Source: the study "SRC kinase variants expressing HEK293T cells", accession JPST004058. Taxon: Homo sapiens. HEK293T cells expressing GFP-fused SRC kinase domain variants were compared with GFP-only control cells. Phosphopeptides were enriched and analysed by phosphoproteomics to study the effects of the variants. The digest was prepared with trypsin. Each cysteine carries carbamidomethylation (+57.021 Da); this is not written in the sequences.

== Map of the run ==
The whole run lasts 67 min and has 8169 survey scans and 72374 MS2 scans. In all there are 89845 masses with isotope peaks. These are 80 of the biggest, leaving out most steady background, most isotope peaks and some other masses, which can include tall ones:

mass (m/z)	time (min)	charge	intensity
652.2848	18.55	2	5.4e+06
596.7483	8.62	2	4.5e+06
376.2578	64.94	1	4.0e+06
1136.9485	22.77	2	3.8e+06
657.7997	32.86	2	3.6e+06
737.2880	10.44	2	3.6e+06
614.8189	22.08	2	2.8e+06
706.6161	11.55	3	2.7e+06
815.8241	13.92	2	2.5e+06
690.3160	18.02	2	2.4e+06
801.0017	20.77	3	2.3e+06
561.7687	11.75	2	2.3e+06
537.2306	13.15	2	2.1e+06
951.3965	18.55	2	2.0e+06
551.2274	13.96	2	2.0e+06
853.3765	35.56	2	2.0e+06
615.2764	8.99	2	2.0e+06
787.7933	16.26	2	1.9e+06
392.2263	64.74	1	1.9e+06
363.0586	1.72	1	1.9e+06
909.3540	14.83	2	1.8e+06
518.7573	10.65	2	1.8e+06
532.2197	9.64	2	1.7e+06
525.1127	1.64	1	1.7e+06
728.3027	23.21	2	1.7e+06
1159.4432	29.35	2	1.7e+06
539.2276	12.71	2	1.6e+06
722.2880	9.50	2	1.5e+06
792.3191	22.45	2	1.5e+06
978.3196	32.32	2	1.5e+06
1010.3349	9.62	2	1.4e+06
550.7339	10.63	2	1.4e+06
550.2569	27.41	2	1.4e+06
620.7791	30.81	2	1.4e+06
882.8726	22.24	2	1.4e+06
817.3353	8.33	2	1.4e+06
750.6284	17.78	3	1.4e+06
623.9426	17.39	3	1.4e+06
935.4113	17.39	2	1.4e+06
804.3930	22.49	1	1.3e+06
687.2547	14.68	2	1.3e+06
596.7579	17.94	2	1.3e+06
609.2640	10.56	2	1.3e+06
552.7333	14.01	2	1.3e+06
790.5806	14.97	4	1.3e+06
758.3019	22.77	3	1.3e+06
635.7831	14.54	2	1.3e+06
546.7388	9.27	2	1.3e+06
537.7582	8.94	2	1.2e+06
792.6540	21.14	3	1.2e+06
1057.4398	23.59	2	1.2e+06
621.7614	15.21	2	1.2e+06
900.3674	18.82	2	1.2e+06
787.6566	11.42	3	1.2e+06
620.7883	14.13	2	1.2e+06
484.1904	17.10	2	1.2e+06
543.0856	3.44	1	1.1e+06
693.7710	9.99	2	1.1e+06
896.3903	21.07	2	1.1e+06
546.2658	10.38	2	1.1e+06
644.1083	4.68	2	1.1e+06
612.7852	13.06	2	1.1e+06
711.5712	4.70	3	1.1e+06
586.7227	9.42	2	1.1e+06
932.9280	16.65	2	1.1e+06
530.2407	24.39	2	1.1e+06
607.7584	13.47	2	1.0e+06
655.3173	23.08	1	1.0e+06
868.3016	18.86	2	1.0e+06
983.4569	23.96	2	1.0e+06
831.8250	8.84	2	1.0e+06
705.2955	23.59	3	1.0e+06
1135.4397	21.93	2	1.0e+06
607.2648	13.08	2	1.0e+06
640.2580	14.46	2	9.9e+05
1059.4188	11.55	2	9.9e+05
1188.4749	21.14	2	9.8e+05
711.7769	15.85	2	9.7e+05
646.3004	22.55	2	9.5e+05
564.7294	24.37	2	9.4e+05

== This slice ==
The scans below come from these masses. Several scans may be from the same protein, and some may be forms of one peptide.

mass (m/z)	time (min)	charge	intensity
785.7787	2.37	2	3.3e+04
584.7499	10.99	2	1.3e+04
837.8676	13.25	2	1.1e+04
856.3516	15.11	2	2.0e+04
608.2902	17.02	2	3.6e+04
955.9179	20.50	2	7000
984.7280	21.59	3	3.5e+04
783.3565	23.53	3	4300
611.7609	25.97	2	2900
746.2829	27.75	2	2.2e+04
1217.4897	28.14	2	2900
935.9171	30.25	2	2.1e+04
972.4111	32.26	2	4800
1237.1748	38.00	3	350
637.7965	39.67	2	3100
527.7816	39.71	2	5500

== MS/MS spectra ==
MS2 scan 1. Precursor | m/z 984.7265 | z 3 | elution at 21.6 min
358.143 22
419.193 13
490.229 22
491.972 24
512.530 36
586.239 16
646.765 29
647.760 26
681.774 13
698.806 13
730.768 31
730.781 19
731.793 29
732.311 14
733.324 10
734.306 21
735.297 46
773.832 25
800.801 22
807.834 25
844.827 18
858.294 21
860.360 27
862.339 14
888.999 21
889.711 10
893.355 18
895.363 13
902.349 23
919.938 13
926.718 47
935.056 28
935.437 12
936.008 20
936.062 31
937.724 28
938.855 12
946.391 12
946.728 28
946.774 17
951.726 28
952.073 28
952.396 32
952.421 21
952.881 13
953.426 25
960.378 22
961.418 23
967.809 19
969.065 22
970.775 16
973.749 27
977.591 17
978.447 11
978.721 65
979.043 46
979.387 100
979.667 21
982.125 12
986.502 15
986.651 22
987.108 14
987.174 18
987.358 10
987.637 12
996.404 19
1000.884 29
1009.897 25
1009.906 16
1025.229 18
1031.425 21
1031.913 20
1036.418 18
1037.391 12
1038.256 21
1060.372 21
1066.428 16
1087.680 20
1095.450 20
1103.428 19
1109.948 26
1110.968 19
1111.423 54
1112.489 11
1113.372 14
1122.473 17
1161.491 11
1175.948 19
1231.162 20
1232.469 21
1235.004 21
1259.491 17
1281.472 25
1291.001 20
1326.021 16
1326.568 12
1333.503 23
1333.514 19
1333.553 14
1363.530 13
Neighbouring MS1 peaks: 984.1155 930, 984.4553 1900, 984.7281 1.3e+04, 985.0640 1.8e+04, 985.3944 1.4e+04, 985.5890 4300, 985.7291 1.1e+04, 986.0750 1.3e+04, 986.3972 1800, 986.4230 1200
Matched peaks: 419.19 -> y3 +DER; 734.31 -> y6 +SNN; 1066.43 -> y9 +MSN; 646.77 -> y11++ +PE; 844.83 -> y14++ +KTS[+79.9663]; 902.35 -> y15++ +D; 1232.47 -> y21++; 732.31 -> b7; 1036.42 -> b10 +CGS; 1109.95 -> b20++; 731.79 -> y13-H3PO4++; 893.36 -> y15-H2O++; 953.43 -> y17-H3PO4++; 586.24 -> b6-NH3; 1000.88 -> b18-NH3++; 1161.49 -> b22-H3PO4++; 952.07 -> precursor-H3PO4+++; 978.72 -> precursor-H2O+++; 979.04 -> precursor-NH3+++; 358.14 -> int. PEM
ID: SSLSNNECGSLDKTS[+79.9663]PEMSNSNNDER [70%] or SSLSNNECGSLDKT[+79.9663]SPEMSNSNNDER [15%]
Source protein: Telomere-associated protein RIF1 (RIF1, Q5UIP0)

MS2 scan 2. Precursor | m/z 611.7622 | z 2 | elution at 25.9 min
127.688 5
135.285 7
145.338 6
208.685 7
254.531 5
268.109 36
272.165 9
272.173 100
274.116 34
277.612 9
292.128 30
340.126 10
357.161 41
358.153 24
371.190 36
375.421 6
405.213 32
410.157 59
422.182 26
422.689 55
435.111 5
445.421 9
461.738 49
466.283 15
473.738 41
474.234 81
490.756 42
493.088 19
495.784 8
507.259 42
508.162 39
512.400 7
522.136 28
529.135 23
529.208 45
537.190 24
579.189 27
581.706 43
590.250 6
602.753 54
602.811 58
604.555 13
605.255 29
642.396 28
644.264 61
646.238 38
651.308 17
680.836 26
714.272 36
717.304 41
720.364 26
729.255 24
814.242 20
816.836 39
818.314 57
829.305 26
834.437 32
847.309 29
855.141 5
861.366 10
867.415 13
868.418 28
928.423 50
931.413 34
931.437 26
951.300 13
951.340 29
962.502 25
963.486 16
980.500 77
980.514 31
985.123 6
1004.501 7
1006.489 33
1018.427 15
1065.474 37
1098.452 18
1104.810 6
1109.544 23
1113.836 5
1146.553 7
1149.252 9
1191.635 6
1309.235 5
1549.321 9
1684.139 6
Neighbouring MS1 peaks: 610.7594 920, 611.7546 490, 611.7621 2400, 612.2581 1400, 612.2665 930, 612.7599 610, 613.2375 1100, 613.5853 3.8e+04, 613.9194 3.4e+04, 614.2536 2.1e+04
Matched peaks: 272.17 -> y2 +PR; 474.23 -> y4 +SD; 818.31 -> y6 +TY[+79.9663]; 1018.43 -> y8 +SL; 292.13 -> b3 +FGS; 405.21 -> b4 +L; 951.34 -> b8; 274.12 -> b3-H2O; 602.75 -> precursor-H2O++
ID: FGSLTY[+79.9663]SDPR [99%]
Source protein: GATOR2 complex protein WDR59 (WDR59, Q6PJI9)

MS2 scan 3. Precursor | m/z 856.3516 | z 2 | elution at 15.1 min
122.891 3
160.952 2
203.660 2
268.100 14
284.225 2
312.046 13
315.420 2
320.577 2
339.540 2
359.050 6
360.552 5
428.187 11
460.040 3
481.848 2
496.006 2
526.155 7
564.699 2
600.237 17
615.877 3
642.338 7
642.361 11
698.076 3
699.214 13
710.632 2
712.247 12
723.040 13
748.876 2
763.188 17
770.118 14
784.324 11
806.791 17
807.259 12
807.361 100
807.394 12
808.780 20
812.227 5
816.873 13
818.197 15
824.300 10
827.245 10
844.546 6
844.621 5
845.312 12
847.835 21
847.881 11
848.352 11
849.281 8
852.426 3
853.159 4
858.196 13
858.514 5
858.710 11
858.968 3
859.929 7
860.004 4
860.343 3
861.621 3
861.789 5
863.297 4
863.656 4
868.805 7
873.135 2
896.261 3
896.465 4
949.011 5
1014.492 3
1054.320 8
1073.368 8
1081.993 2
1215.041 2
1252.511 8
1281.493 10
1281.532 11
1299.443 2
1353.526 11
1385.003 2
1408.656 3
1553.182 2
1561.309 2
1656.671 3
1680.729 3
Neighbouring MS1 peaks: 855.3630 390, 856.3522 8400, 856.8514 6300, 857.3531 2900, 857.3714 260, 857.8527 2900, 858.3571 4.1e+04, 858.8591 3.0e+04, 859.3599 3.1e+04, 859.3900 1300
Matched peaks: 642.36 -> y5; 1014.49 -> y8 +ENE; 1353.53 -> y11 +S[+79.9663]GD; 526.16 -> b4; 827.25 -> b7 +GDE; 428.19 -> b4-H3PO4; 600.24 -> b6-H3PO4; 807.36 -> precursor-H3PO4++; 847.84 -> precursor-NH3++
ID: SRDS[+79.9663]GDENEPIQER [80%] or S[+79.9663]RDSGDENEPIQER [10%]
Source protein: Palladin (PALLD, Q8WX93)

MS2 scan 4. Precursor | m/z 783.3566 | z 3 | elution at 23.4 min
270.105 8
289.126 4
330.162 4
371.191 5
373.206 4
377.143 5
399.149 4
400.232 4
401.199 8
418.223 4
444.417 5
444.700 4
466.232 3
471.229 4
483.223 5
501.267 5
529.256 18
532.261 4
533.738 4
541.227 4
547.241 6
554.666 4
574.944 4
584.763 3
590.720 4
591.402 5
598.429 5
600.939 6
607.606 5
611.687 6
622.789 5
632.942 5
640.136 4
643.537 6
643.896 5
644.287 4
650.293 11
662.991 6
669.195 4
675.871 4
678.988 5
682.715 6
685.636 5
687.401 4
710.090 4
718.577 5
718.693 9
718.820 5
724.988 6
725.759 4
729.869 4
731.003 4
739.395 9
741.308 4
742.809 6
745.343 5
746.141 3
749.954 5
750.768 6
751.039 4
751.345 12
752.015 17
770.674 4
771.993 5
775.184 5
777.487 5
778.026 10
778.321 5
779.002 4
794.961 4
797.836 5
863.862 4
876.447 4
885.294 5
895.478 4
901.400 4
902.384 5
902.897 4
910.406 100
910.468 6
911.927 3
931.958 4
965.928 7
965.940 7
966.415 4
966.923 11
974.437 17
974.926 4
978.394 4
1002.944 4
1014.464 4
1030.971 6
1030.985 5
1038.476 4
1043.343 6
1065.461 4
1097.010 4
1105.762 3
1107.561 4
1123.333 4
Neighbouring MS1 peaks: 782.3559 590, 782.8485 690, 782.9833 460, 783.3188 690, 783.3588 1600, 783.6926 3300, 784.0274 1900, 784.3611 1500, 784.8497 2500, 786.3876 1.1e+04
Matched peaks: 400.23 -> y4; 966.42 -> y8; 741.31 -> y13++; 910.41 -> y16++ +PLQ; 974.44 -> y17++ +Q; 1030.99 -> y18++ +I; 401.20 -> b4; 529.26 -> b5 +Q; 739.40 -> b7 +PL; 974.93 -> b17++; 901.40 -> y16-H2O++; 270.11 -> b3-H2O; 965.93 -> b17-H2O++; 1014.46 -> b18-H2O++; 1038.48 -> b20-H3PO4++; 373.21 -> a4; 501.27 -> a5; 371.19 -> int. EIQ
ID: ASEIQPLQGTNENRENS[+79.9663]PAGR [90%]
Source protein: Major facilitator superfamily domain-containing protein 6 (MFSD6, Q6ZSS7)

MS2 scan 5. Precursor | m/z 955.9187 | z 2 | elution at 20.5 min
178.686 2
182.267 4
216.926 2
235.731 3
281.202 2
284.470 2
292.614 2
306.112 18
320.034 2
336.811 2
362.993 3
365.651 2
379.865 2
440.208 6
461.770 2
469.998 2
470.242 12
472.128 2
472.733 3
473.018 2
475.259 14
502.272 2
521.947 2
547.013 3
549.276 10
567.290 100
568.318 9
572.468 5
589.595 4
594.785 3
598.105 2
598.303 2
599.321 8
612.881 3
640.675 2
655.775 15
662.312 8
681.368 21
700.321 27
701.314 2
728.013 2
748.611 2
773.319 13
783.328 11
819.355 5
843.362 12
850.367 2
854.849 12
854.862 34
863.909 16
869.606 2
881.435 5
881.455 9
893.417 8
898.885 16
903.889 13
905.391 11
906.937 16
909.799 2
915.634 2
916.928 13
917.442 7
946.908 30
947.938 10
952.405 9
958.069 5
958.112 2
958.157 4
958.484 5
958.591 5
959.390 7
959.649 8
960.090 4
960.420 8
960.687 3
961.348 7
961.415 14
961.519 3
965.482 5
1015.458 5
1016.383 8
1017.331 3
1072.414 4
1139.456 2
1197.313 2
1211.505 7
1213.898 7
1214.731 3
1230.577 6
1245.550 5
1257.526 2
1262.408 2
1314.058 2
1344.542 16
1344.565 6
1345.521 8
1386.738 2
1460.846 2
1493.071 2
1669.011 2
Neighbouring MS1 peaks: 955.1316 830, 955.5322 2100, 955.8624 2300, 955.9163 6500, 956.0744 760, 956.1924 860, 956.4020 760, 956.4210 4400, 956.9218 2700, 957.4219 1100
Matched peaks: 470.24 -> y4; 567.29 -> y5 +P; 881.46 -> y8 +SNI; 1211.51 -> y10 +SY[+79.9663]; 898.89 -> y15++; 700.32 -> b6; 1344.54 -> b11; 549.28 -> y5-H2O; 783.33 -> y13-NH3++; 440.21 -> b4-H2O; 906.94 -> precursor-H3PO4++; 946.91 -> precursor-H2O++
ID: NLTEQNSY[+79.9663]SNIPHEGK [65%] or NLTEQNS[+79.9663]YSNIPHEGK [15%] or NLTEQNSYS[+79.9663]NIPHEGK [10%]
Source protein: Constitutive coactivator of PPAR-gamma-like protein 1 (FAM120A, Q9NZB2) (or a close relative)

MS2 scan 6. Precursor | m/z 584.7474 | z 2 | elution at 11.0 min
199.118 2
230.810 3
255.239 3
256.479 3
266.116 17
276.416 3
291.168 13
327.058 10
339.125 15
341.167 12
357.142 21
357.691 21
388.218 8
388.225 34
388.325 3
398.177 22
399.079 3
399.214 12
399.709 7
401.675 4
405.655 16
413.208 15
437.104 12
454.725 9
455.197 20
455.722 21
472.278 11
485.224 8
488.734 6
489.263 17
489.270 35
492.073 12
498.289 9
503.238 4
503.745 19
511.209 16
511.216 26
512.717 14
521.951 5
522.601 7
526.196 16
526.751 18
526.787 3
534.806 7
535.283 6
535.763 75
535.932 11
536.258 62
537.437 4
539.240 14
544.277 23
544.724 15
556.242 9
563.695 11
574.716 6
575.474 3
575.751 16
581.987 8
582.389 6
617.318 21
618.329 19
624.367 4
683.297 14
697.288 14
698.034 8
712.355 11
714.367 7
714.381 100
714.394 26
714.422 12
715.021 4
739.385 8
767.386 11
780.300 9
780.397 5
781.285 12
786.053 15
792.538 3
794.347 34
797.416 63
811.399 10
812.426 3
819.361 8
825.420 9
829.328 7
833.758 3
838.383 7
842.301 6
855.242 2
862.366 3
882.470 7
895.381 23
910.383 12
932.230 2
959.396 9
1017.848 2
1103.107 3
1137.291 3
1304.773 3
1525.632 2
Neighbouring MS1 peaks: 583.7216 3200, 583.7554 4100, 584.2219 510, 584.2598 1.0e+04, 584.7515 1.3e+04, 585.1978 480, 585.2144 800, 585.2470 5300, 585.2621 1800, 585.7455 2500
Matched peaks: 291.17 -> y3 +GSK; 388.22 -> y4 +P; 489.27 -> y5 +T; 617.32 -> y7 +GA; 714.38 -> y8 +P; 357.69 -> y8++; 895.38 -> y9 +T[+79.9663]; 512.72 -> y10++ +E; 556.24 -> y11++ +S; 781.29 -> b8; 797.42 -> y9-H3PO4; 399.21 -> y9-H3PO4++; 357.14 -> b4-H3PO4; 437.10 -> b4-H2O; 511.22 -> b6-H3PO4; 683.30 -> b8-H3PO4; 535.76 -> precursor-H3PO4++; 575.75 -> precursor-H2O++
ID: GSET[+79.9663]PGATPGSK [99%]
Source protein: Splicing factor 3B subunit 1 (SF3B1, O75533)

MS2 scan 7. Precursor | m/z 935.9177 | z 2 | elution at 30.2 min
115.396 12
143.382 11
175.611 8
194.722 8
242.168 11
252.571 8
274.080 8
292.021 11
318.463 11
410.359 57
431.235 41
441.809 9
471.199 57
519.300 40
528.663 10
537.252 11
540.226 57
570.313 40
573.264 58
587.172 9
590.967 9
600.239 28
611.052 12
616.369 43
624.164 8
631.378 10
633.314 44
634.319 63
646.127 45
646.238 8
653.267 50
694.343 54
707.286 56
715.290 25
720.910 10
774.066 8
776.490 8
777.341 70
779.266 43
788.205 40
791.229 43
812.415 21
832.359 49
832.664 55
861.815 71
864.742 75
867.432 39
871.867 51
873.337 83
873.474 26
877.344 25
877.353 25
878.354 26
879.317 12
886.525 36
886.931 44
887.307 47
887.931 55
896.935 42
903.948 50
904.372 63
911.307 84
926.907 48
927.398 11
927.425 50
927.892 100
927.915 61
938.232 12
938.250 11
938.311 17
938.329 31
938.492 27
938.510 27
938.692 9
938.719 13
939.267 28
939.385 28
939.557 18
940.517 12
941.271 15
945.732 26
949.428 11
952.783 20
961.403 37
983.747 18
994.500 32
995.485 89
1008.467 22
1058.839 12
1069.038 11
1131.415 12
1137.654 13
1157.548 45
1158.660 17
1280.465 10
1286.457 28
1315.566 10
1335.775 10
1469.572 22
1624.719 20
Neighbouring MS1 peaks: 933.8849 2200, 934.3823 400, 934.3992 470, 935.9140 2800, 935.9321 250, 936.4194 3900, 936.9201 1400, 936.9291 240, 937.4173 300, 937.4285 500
Matched peaks: 633.31 -> y5; 994.50 -> y8 +PTY; 1157.55 -> y9 +Y; 871.87 -> y13++; 471.20 -> b3 +KVY[+79.9663]; 600.24 -> b4 +E; 877.35 -> b6 +NY; 886.93 -> precursor-H3PO4++; 926.91 -> precursor-H2O++; 927.40 -> precursor-NH3++; 878.35 -> b6 M+1
ID: KVY[+79.9663]ENYPTYDLTER [90%]
Source protein: Protein DEK (DEK, P35659)

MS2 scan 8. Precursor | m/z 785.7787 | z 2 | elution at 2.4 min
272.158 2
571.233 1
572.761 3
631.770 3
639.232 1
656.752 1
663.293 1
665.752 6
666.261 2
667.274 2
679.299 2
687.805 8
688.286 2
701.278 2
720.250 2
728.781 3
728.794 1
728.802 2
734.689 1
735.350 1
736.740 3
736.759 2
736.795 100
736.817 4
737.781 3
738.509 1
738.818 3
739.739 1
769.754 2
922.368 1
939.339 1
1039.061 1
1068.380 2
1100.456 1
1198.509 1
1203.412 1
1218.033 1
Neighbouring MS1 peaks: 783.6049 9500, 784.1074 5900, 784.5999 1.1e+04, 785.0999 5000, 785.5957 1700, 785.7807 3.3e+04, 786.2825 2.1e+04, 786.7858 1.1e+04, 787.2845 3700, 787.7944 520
Matched peaks: 679.30 -> y6; 1203.41 -> y10; 736.80 -> precursor-H3PO4++
ID: S[+79.9663]SLS[+79.9663]NNECGSLDK [15%] or SS[+79.9663]LS[+79.9663]NNECGSLDK [15%] or SS[+79.9663]LSNNECGS[+79.9663]LDK [10%] or S[+79.9663]SLSNNECGS[+79.9663]LDK [10%]
Source protein: Telomere-associated protein RIF1 (RIF1, Q5UIP0), if the peptide is right

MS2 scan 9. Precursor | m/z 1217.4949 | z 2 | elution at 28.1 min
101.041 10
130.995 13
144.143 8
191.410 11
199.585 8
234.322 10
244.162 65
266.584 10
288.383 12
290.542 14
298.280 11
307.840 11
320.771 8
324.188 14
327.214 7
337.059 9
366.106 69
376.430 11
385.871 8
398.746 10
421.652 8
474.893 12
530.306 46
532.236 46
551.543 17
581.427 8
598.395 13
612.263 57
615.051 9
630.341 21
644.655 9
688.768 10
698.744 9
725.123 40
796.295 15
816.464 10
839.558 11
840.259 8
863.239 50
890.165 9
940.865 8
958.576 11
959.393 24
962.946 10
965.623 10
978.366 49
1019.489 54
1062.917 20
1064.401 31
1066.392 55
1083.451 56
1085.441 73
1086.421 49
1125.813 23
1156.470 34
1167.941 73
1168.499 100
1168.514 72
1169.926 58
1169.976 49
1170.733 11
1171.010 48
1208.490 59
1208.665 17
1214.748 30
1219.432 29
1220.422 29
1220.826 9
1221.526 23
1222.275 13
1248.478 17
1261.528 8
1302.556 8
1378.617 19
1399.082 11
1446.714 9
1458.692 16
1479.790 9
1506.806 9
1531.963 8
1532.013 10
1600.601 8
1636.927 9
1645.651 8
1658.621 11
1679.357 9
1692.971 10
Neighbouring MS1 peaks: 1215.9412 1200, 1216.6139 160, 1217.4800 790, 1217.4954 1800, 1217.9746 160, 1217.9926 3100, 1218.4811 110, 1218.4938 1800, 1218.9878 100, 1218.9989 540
Matched peaks: 244.16 -> y2 +PK; 630.34 -> y6; 1019.49 -> y9 +PEY; 1085.44 -> y19++; 1064.40 -> b9; 1248.48 -> b11 +PS; 532.24 -> b5-H3PO4; 796.30 -> b7-H2O; 1168.50 -> precursor-H3PO4++; 1208.49 -> precursor-H2O++; 366.11 -> int. PTS[+79.9663]
ID: YTPTS[+79.9663]PSYSPSS[+79.9663]PEYTPTSPK [20%] or YTPTSPSY[+79.9663]SPSS[+79.9663]PEYTPTSPK [15%] or YTPTS[+79.9663]PSYS[+79.9663]PSSPEYTPTSPK [15%] or YTPTS[+79.9663]PS[+79.9663]YSPSSPEYTPTSPK [5%]
Source protein: DNA-directed RNA polymerase II subunit RPB1 (POLR2A, P24928), if the peptide is right

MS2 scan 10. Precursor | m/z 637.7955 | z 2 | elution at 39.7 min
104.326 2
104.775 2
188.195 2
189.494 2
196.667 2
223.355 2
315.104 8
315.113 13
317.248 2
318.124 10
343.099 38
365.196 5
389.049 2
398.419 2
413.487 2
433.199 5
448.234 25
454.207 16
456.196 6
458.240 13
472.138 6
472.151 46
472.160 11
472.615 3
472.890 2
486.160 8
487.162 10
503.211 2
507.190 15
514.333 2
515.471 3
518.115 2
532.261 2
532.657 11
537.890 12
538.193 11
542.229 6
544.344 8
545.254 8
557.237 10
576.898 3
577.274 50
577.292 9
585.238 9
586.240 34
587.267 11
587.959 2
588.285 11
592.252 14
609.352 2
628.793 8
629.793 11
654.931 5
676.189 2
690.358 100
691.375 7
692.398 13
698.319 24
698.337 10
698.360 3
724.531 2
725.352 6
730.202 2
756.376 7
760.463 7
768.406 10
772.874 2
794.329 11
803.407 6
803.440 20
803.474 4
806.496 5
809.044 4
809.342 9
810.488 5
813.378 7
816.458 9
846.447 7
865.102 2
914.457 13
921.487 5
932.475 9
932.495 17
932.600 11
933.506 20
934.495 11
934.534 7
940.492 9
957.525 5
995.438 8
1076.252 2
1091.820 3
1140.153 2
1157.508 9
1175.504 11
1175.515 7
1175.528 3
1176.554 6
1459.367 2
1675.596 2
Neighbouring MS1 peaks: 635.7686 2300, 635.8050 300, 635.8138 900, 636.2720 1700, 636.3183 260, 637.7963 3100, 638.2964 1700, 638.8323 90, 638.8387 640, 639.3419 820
Matched peaks: 448.23 -> y3 +LCR; 577.27 -> y4 +E; 690.36 -> y5 +L; 803.44 -> y6 +I; 932.50 -> y7 +E; 1175.52 -> y8 +Y[+79.9663]; 343.10 -> b2 +VY[+79.9663]; 472.15 -> b3 +E; 585.24 -> b4 +I; 698.32 -> b5 +L; 318.12 -> y2-NH3; 458.24 -> y7-NH3++; 1157.51 -> y8-H2O; 809.34 -> b6-H2O; 315.11 -> a2; 557.24 -> a4; 628.79 -> precursor-H2O++; 486.16 -> int. Y[+79.9663]EI; 933.51 -> y7 M+1
ID: VY[+79.9663]EILELCR [99%]
Source protein: Ubiquitin-protein ligase E3A (UBE3A, Q05086)

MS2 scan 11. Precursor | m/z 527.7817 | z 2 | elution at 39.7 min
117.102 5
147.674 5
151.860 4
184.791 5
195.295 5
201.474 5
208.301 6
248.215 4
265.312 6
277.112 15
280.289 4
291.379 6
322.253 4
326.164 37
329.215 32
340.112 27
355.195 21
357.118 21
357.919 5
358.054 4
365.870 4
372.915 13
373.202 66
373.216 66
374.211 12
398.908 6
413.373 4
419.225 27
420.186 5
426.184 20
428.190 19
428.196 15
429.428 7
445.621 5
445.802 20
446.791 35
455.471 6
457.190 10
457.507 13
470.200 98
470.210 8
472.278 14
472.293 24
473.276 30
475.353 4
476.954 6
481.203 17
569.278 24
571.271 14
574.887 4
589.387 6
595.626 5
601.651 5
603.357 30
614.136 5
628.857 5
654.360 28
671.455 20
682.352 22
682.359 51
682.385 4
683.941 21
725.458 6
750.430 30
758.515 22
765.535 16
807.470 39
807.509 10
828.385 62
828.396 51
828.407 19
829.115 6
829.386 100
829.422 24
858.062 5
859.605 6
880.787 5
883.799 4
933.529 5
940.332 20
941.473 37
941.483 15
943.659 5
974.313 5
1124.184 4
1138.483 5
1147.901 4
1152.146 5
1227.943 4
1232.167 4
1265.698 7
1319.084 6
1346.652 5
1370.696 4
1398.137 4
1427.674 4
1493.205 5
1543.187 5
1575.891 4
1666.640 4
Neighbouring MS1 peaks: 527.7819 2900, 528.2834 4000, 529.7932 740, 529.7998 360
Matched peaks: 373.20 -> y3 +PEK; 472.28 -> y4 +V; 828.39 -> y6 +Y[+79.9663]L; 941.47 -> y7 +I; 470.21 -> b3 +LIY[+79.9663]; 682.36 -> b5 +LV; 355.20 -> y3-H2O; 654.36 -> a5
ID: LIY[+79.9663]LVPEK [98%]
Source protein: Intersectin-2 (ITSN2, Q9NZM3)

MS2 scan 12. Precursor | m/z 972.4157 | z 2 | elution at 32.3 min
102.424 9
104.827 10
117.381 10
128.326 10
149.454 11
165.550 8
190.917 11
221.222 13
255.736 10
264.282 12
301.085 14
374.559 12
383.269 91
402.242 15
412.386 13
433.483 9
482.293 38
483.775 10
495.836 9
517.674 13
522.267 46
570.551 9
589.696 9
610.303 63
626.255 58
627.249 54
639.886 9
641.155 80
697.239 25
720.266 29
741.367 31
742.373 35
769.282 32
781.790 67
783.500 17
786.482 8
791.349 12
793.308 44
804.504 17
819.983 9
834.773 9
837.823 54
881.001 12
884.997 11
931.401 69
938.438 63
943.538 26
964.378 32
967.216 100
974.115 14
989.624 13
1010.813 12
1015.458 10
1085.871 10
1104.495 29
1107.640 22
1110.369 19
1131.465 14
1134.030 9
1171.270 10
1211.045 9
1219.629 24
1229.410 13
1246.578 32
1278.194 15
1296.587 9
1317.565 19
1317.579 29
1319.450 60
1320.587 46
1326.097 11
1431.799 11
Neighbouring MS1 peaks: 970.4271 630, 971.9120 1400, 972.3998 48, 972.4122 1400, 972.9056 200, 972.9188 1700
Matched peaks: -
ID: unassigned

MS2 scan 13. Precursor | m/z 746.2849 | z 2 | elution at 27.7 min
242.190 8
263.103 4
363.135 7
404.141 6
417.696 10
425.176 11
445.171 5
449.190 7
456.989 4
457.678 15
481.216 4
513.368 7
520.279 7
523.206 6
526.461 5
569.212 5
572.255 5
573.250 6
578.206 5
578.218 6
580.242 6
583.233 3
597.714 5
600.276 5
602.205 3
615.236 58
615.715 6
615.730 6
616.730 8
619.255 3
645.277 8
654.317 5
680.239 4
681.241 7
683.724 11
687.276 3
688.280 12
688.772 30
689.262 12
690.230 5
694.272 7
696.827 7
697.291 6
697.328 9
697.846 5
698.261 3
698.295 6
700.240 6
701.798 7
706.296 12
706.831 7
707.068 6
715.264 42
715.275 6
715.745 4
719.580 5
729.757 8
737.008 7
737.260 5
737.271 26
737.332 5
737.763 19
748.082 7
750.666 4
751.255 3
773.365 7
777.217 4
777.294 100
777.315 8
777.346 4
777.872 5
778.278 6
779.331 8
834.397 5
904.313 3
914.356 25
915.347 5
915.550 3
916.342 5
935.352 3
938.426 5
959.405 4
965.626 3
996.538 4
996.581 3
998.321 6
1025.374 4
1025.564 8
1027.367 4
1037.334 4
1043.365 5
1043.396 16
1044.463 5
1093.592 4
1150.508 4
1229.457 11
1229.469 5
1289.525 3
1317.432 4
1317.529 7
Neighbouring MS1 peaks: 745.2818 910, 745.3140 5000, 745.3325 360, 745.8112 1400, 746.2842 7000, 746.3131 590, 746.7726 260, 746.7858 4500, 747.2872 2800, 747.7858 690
Matched peaks: 680.24 -> y4; 777.29 -> y5 +P; 914.36 -> y6 +H; 457.68 -> y6++; 1043.40 -> y7 +E; 1229.46 -> y9 +GE; 615.24 -> y9++; 688.77 -> y10++ +F; 263.10 -> b2 +DF; 578.21 -> b5 +GEE; 715.26 -> b6 +H; 959.41 -> b8 +PF; 1317.43 -> b10 +Y[+79.9663]D; 1025.37 -> y7-H2O; 687.28 -> a6; 697.29 -> precursor-H3PO4++; 737.27 -> precursor-H2O++; 737.76 -> precursor-NH3++
ID: DFGEEHPFY[+79.9663]DR [99%]
Source protein: U3 small nucleolar RNA-associated protein 25 homolog (UTP25, Q68CQ4)

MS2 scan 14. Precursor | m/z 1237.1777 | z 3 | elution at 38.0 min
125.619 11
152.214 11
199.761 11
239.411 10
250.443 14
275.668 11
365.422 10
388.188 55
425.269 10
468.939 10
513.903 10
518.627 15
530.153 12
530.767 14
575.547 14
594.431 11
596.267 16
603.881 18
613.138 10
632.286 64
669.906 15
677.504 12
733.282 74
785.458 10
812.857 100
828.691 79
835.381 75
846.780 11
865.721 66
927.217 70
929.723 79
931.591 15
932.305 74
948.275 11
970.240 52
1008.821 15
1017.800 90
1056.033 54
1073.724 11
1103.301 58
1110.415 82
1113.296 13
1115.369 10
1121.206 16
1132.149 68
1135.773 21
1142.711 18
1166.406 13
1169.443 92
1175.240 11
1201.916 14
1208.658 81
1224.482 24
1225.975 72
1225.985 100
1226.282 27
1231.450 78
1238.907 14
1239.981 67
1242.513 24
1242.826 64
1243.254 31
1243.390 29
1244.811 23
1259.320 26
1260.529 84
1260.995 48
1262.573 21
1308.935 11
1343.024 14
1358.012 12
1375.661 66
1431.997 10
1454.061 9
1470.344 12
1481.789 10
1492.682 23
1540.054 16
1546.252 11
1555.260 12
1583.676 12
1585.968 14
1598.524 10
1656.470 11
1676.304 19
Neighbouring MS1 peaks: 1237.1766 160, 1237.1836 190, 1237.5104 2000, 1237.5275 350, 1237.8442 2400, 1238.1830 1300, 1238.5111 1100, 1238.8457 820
Matched peaks: 835.38 -> y7; 596.27 -> y10++ +PMQ; 1262.57 -> y11 +A; 1375.66 -> y12 +I; 1110.42 -> b19++; 1224.48 -> b21++ +DI
ID: ES[+79.9663]IAESKSPEMSMQEDCISDIAPMQTDEQTNK [30%] or ESIAESKS[+79.9663]PEMSMQEDCISDIAPMQTDEQTNK [20%] or ESIAES[+79.9663]KSPEMSMQEDCISDIAPMQTDEQTNK [10%]
Source protein: Protein O-GlcNAcase (OGA, O60502), if the peptide is right

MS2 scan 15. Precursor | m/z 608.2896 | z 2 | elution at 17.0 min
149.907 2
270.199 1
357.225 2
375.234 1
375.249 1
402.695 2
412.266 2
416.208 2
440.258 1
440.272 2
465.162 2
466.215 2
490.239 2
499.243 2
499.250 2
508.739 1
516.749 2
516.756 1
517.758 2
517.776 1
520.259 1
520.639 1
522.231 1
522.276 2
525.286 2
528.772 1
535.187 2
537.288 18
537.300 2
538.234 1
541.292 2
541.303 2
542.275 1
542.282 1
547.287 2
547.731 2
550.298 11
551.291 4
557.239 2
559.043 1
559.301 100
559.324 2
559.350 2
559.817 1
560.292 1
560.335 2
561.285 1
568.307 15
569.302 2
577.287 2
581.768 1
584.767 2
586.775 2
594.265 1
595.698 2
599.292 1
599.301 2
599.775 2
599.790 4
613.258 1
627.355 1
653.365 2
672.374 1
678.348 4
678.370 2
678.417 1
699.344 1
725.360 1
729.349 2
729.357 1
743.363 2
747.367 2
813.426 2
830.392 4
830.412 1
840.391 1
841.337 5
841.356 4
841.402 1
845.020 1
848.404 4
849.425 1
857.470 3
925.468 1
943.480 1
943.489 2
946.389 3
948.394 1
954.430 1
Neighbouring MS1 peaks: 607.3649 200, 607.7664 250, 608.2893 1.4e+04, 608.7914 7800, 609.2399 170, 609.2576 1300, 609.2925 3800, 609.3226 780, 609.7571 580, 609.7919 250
Matched peaks: 375.23 -> y3 +LSR; 577.29 -> y5 +SD; 678.35 -> y6 +T; 946.39 -> y8 +TS[+79.9663]; 538.23 -> b4; 841.34 -> b7 +TSD; 954.43 -> b8 +L; 357.23 -> y3-H2O; 747.37 -> y7-H3PO4; 848.40 -> y8-H3PO4; 440.26 -> b4-H3PO4; 541.30 -> b5-H3PO4; 743.36 -> b7-H3PO4; 943.48 -> b9-H3PO4; 559.30 -> precursor-H3PO4++; 599.29 -> precursor-H2O++; 599.78 -> precursor-NH3++
ID: LRTS[+79.9663]TSDLSR [75%] or LRT[+79.9663]STSDLSR [15%]
Source protein: Rho GTPase-activating protein 21 (ARHGAP21, Q5T5U3)

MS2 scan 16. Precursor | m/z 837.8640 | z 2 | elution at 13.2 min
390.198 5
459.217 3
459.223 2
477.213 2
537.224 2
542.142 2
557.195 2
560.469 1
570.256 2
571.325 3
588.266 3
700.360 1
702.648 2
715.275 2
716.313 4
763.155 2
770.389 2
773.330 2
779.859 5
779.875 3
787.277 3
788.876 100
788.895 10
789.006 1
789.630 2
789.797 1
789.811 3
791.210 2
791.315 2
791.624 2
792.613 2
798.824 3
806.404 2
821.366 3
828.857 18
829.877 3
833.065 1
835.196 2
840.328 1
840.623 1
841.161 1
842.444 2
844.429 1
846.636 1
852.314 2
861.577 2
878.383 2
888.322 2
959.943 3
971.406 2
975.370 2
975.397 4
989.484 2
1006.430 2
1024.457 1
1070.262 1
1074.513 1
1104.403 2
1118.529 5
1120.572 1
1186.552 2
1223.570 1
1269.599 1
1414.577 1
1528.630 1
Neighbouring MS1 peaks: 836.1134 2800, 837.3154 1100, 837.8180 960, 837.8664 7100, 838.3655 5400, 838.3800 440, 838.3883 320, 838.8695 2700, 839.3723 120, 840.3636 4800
Matched peaks: 390.20 -> y3 +QDK; 557.20 -> y4 +S[+79.9663]; 787.28 -> y6 +TE; 888.32 -> y7 +T; 975.37 -> y8 +S; 1104.40 -> y9 +E; 571.33 -> b5; 700.36 -> b6 +E; 989.48 -> b9 +STT; 1118.53 -> b10 +E; 1528.63 -> b13 +S[+79.9663]QD; 459.22 -> y4-H3PO4; 588.27 -> y5-H3PO4; 1006.43 -> y9-H3PO4; 1414.58 -> y12-NH3; 788.88 -> precursor-H3PO4++; 828.86 -> precursor-H2O++
ID: RSEVVESTTES[+79.9663]QDK [99%]
Source protein: Telomere-associated protein RIF1 (RIF1, Q5UIP0)

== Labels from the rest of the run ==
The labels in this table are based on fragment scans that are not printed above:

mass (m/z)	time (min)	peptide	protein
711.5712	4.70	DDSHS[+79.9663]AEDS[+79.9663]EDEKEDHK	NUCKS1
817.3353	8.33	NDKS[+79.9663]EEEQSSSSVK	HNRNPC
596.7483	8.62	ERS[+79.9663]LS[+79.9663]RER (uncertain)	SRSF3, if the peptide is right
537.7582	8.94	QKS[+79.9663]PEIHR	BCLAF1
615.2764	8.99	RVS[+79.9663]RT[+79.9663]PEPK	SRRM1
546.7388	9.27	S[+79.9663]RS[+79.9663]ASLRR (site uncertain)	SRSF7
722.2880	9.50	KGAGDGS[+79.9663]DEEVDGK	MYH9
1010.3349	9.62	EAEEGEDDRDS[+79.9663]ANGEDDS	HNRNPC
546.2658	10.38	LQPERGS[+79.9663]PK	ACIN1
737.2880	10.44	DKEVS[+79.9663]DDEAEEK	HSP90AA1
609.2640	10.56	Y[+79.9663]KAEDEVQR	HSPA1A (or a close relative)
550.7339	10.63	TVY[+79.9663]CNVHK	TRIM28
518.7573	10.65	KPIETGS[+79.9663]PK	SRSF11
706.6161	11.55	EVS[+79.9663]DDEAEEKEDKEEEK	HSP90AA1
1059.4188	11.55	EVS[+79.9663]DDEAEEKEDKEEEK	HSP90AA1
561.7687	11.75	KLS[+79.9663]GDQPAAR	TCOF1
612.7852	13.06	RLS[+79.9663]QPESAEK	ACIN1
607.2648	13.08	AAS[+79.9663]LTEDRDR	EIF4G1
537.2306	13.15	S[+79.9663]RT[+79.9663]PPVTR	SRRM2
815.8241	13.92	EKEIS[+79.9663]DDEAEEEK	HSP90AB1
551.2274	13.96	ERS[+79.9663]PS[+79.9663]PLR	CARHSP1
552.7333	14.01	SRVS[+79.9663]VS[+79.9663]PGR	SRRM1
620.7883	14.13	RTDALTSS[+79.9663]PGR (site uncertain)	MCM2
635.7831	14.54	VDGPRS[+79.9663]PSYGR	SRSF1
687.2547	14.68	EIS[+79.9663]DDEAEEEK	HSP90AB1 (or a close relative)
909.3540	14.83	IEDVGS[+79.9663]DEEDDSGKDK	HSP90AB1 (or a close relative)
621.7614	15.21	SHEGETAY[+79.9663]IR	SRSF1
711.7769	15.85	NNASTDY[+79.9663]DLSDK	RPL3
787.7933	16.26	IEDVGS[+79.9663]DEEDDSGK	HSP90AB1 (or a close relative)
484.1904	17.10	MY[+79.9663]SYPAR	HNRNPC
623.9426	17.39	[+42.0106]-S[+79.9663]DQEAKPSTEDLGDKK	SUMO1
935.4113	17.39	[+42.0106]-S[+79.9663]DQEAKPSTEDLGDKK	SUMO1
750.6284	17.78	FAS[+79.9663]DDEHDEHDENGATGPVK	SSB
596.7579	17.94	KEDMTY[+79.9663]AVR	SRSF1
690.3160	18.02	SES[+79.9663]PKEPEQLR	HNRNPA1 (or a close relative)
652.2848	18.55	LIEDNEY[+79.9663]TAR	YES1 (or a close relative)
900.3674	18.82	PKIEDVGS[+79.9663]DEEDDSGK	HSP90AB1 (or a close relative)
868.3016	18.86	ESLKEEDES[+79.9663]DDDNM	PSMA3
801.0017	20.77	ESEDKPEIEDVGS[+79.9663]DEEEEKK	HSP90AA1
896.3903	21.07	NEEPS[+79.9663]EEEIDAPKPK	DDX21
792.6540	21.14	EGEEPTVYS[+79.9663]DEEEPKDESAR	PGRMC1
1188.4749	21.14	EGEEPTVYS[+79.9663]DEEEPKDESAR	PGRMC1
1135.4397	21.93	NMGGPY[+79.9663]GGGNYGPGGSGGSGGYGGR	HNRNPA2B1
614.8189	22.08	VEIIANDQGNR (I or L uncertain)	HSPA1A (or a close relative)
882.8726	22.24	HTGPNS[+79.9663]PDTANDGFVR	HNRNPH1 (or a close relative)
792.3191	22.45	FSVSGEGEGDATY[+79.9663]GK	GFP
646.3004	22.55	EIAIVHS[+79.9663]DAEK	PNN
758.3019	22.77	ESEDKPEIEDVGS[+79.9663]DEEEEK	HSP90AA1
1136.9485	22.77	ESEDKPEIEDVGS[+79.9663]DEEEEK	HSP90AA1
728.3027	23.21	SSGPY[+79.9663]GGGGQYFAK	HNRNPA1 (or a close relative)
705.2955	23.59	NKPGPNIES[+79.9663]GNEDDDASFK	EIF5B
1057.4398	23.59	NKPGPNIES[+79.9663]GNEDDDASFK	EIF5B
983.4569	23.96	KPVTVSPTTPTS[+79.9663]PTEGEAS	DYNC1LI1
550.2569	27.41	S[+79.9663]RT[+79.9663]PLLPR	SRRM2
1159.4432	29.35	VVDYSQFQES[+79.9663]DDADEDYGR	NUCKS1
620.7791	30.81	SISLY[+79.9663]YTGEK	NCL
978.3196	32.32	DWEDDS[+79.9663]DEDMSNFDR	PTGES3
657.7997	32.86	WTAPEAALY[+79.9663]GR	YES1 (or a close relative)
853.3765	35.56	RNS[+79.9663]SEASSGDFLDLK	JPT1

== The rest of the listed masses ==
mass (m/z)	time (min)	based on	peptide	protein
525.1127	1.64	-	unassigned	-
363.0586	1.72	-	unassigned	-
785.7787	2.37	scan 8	S[+79.9663]SLS[+79.9663]NNECGSLDK (only a guess)	RIF1, if the peptide is right
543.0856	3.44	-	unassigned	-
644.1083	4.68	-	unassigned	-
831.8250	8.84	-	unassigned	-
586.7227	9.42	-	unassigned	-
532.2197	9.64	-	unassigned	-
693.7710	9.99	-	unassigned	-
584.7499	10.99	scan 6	GSET[+79.9663]PGATPGSK	SF3B1
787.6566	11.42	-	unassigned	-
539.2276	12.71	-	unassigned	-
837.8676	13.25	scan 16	RSEVVESTTES[+79.9663]QDK	RIF1
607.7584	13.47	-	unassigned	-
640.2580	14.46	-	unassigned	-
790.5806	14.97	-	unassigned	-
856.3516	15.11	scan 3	SRDS[+79.9663]GDENEPIQER (site uncertain)	PALLD
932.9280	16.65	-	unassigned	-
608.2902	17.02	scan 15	LRTS[+79.9663]TSDLSR (site uncertain)	ARHGAP21
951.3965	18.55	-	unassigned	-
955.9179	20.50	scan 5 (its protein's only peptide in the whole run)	NLTEQNSY[+79.9663]SNIPHEGK (site uncertain)	FAM120A (or a close relative) (rests on one peptide)
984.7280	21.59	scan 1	SSLSNNECGSLDKTS[+79.9663]PEMSNSNNDER (site uncertain)	RIF1
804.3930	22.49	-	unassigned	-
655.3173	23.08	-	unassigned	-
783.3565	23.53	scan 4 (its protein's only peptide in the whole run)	ASEIQPLQGTNENRENS[+79.9663]PAGR	MFSD6 (rests on one peptide)
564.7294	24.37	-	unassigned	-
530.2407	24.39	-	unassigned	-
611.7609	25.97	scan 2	FGSLTY[+79.9663]SDPR	WDR59
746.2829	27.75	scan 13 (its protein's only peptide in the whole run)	DFGEEHPFY[+79.9663]DR	UTP25 (rests on one peptide)
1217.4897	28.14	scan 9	YTPTS[+79.9663]PSYSPSS[+79.9663]PEYTPTSPK (only a guess)	POLR2A, if the peptide is right
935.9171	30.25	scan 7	KVY[+79.9663]ENYPTYDLTER	DEK
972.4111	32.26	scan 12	unassigned	-
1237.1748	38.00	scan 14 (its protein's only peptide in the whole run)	ES[+79.9663]IAESKSPEMSMQEDCISDIAPMQTDEQTNK (only a guess)	OGA, if the peptide is right (rests on one peptide)
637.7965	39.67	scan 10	VY[+79.9663]EILELCR	UBE3A
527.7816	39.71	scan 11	LIY[+79.9663]LVPEK	ITSN2
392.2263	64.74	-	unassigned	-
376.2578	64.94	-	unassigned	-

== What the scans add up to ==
- Scans 1 and 16: 2 peptides of Telomere-associated protein RIF1 (RIF1, Q5UIP0). These scans cover residues 1148-1173 and 1421-1434 of its 2472 residues. Scan 8 may belong here too.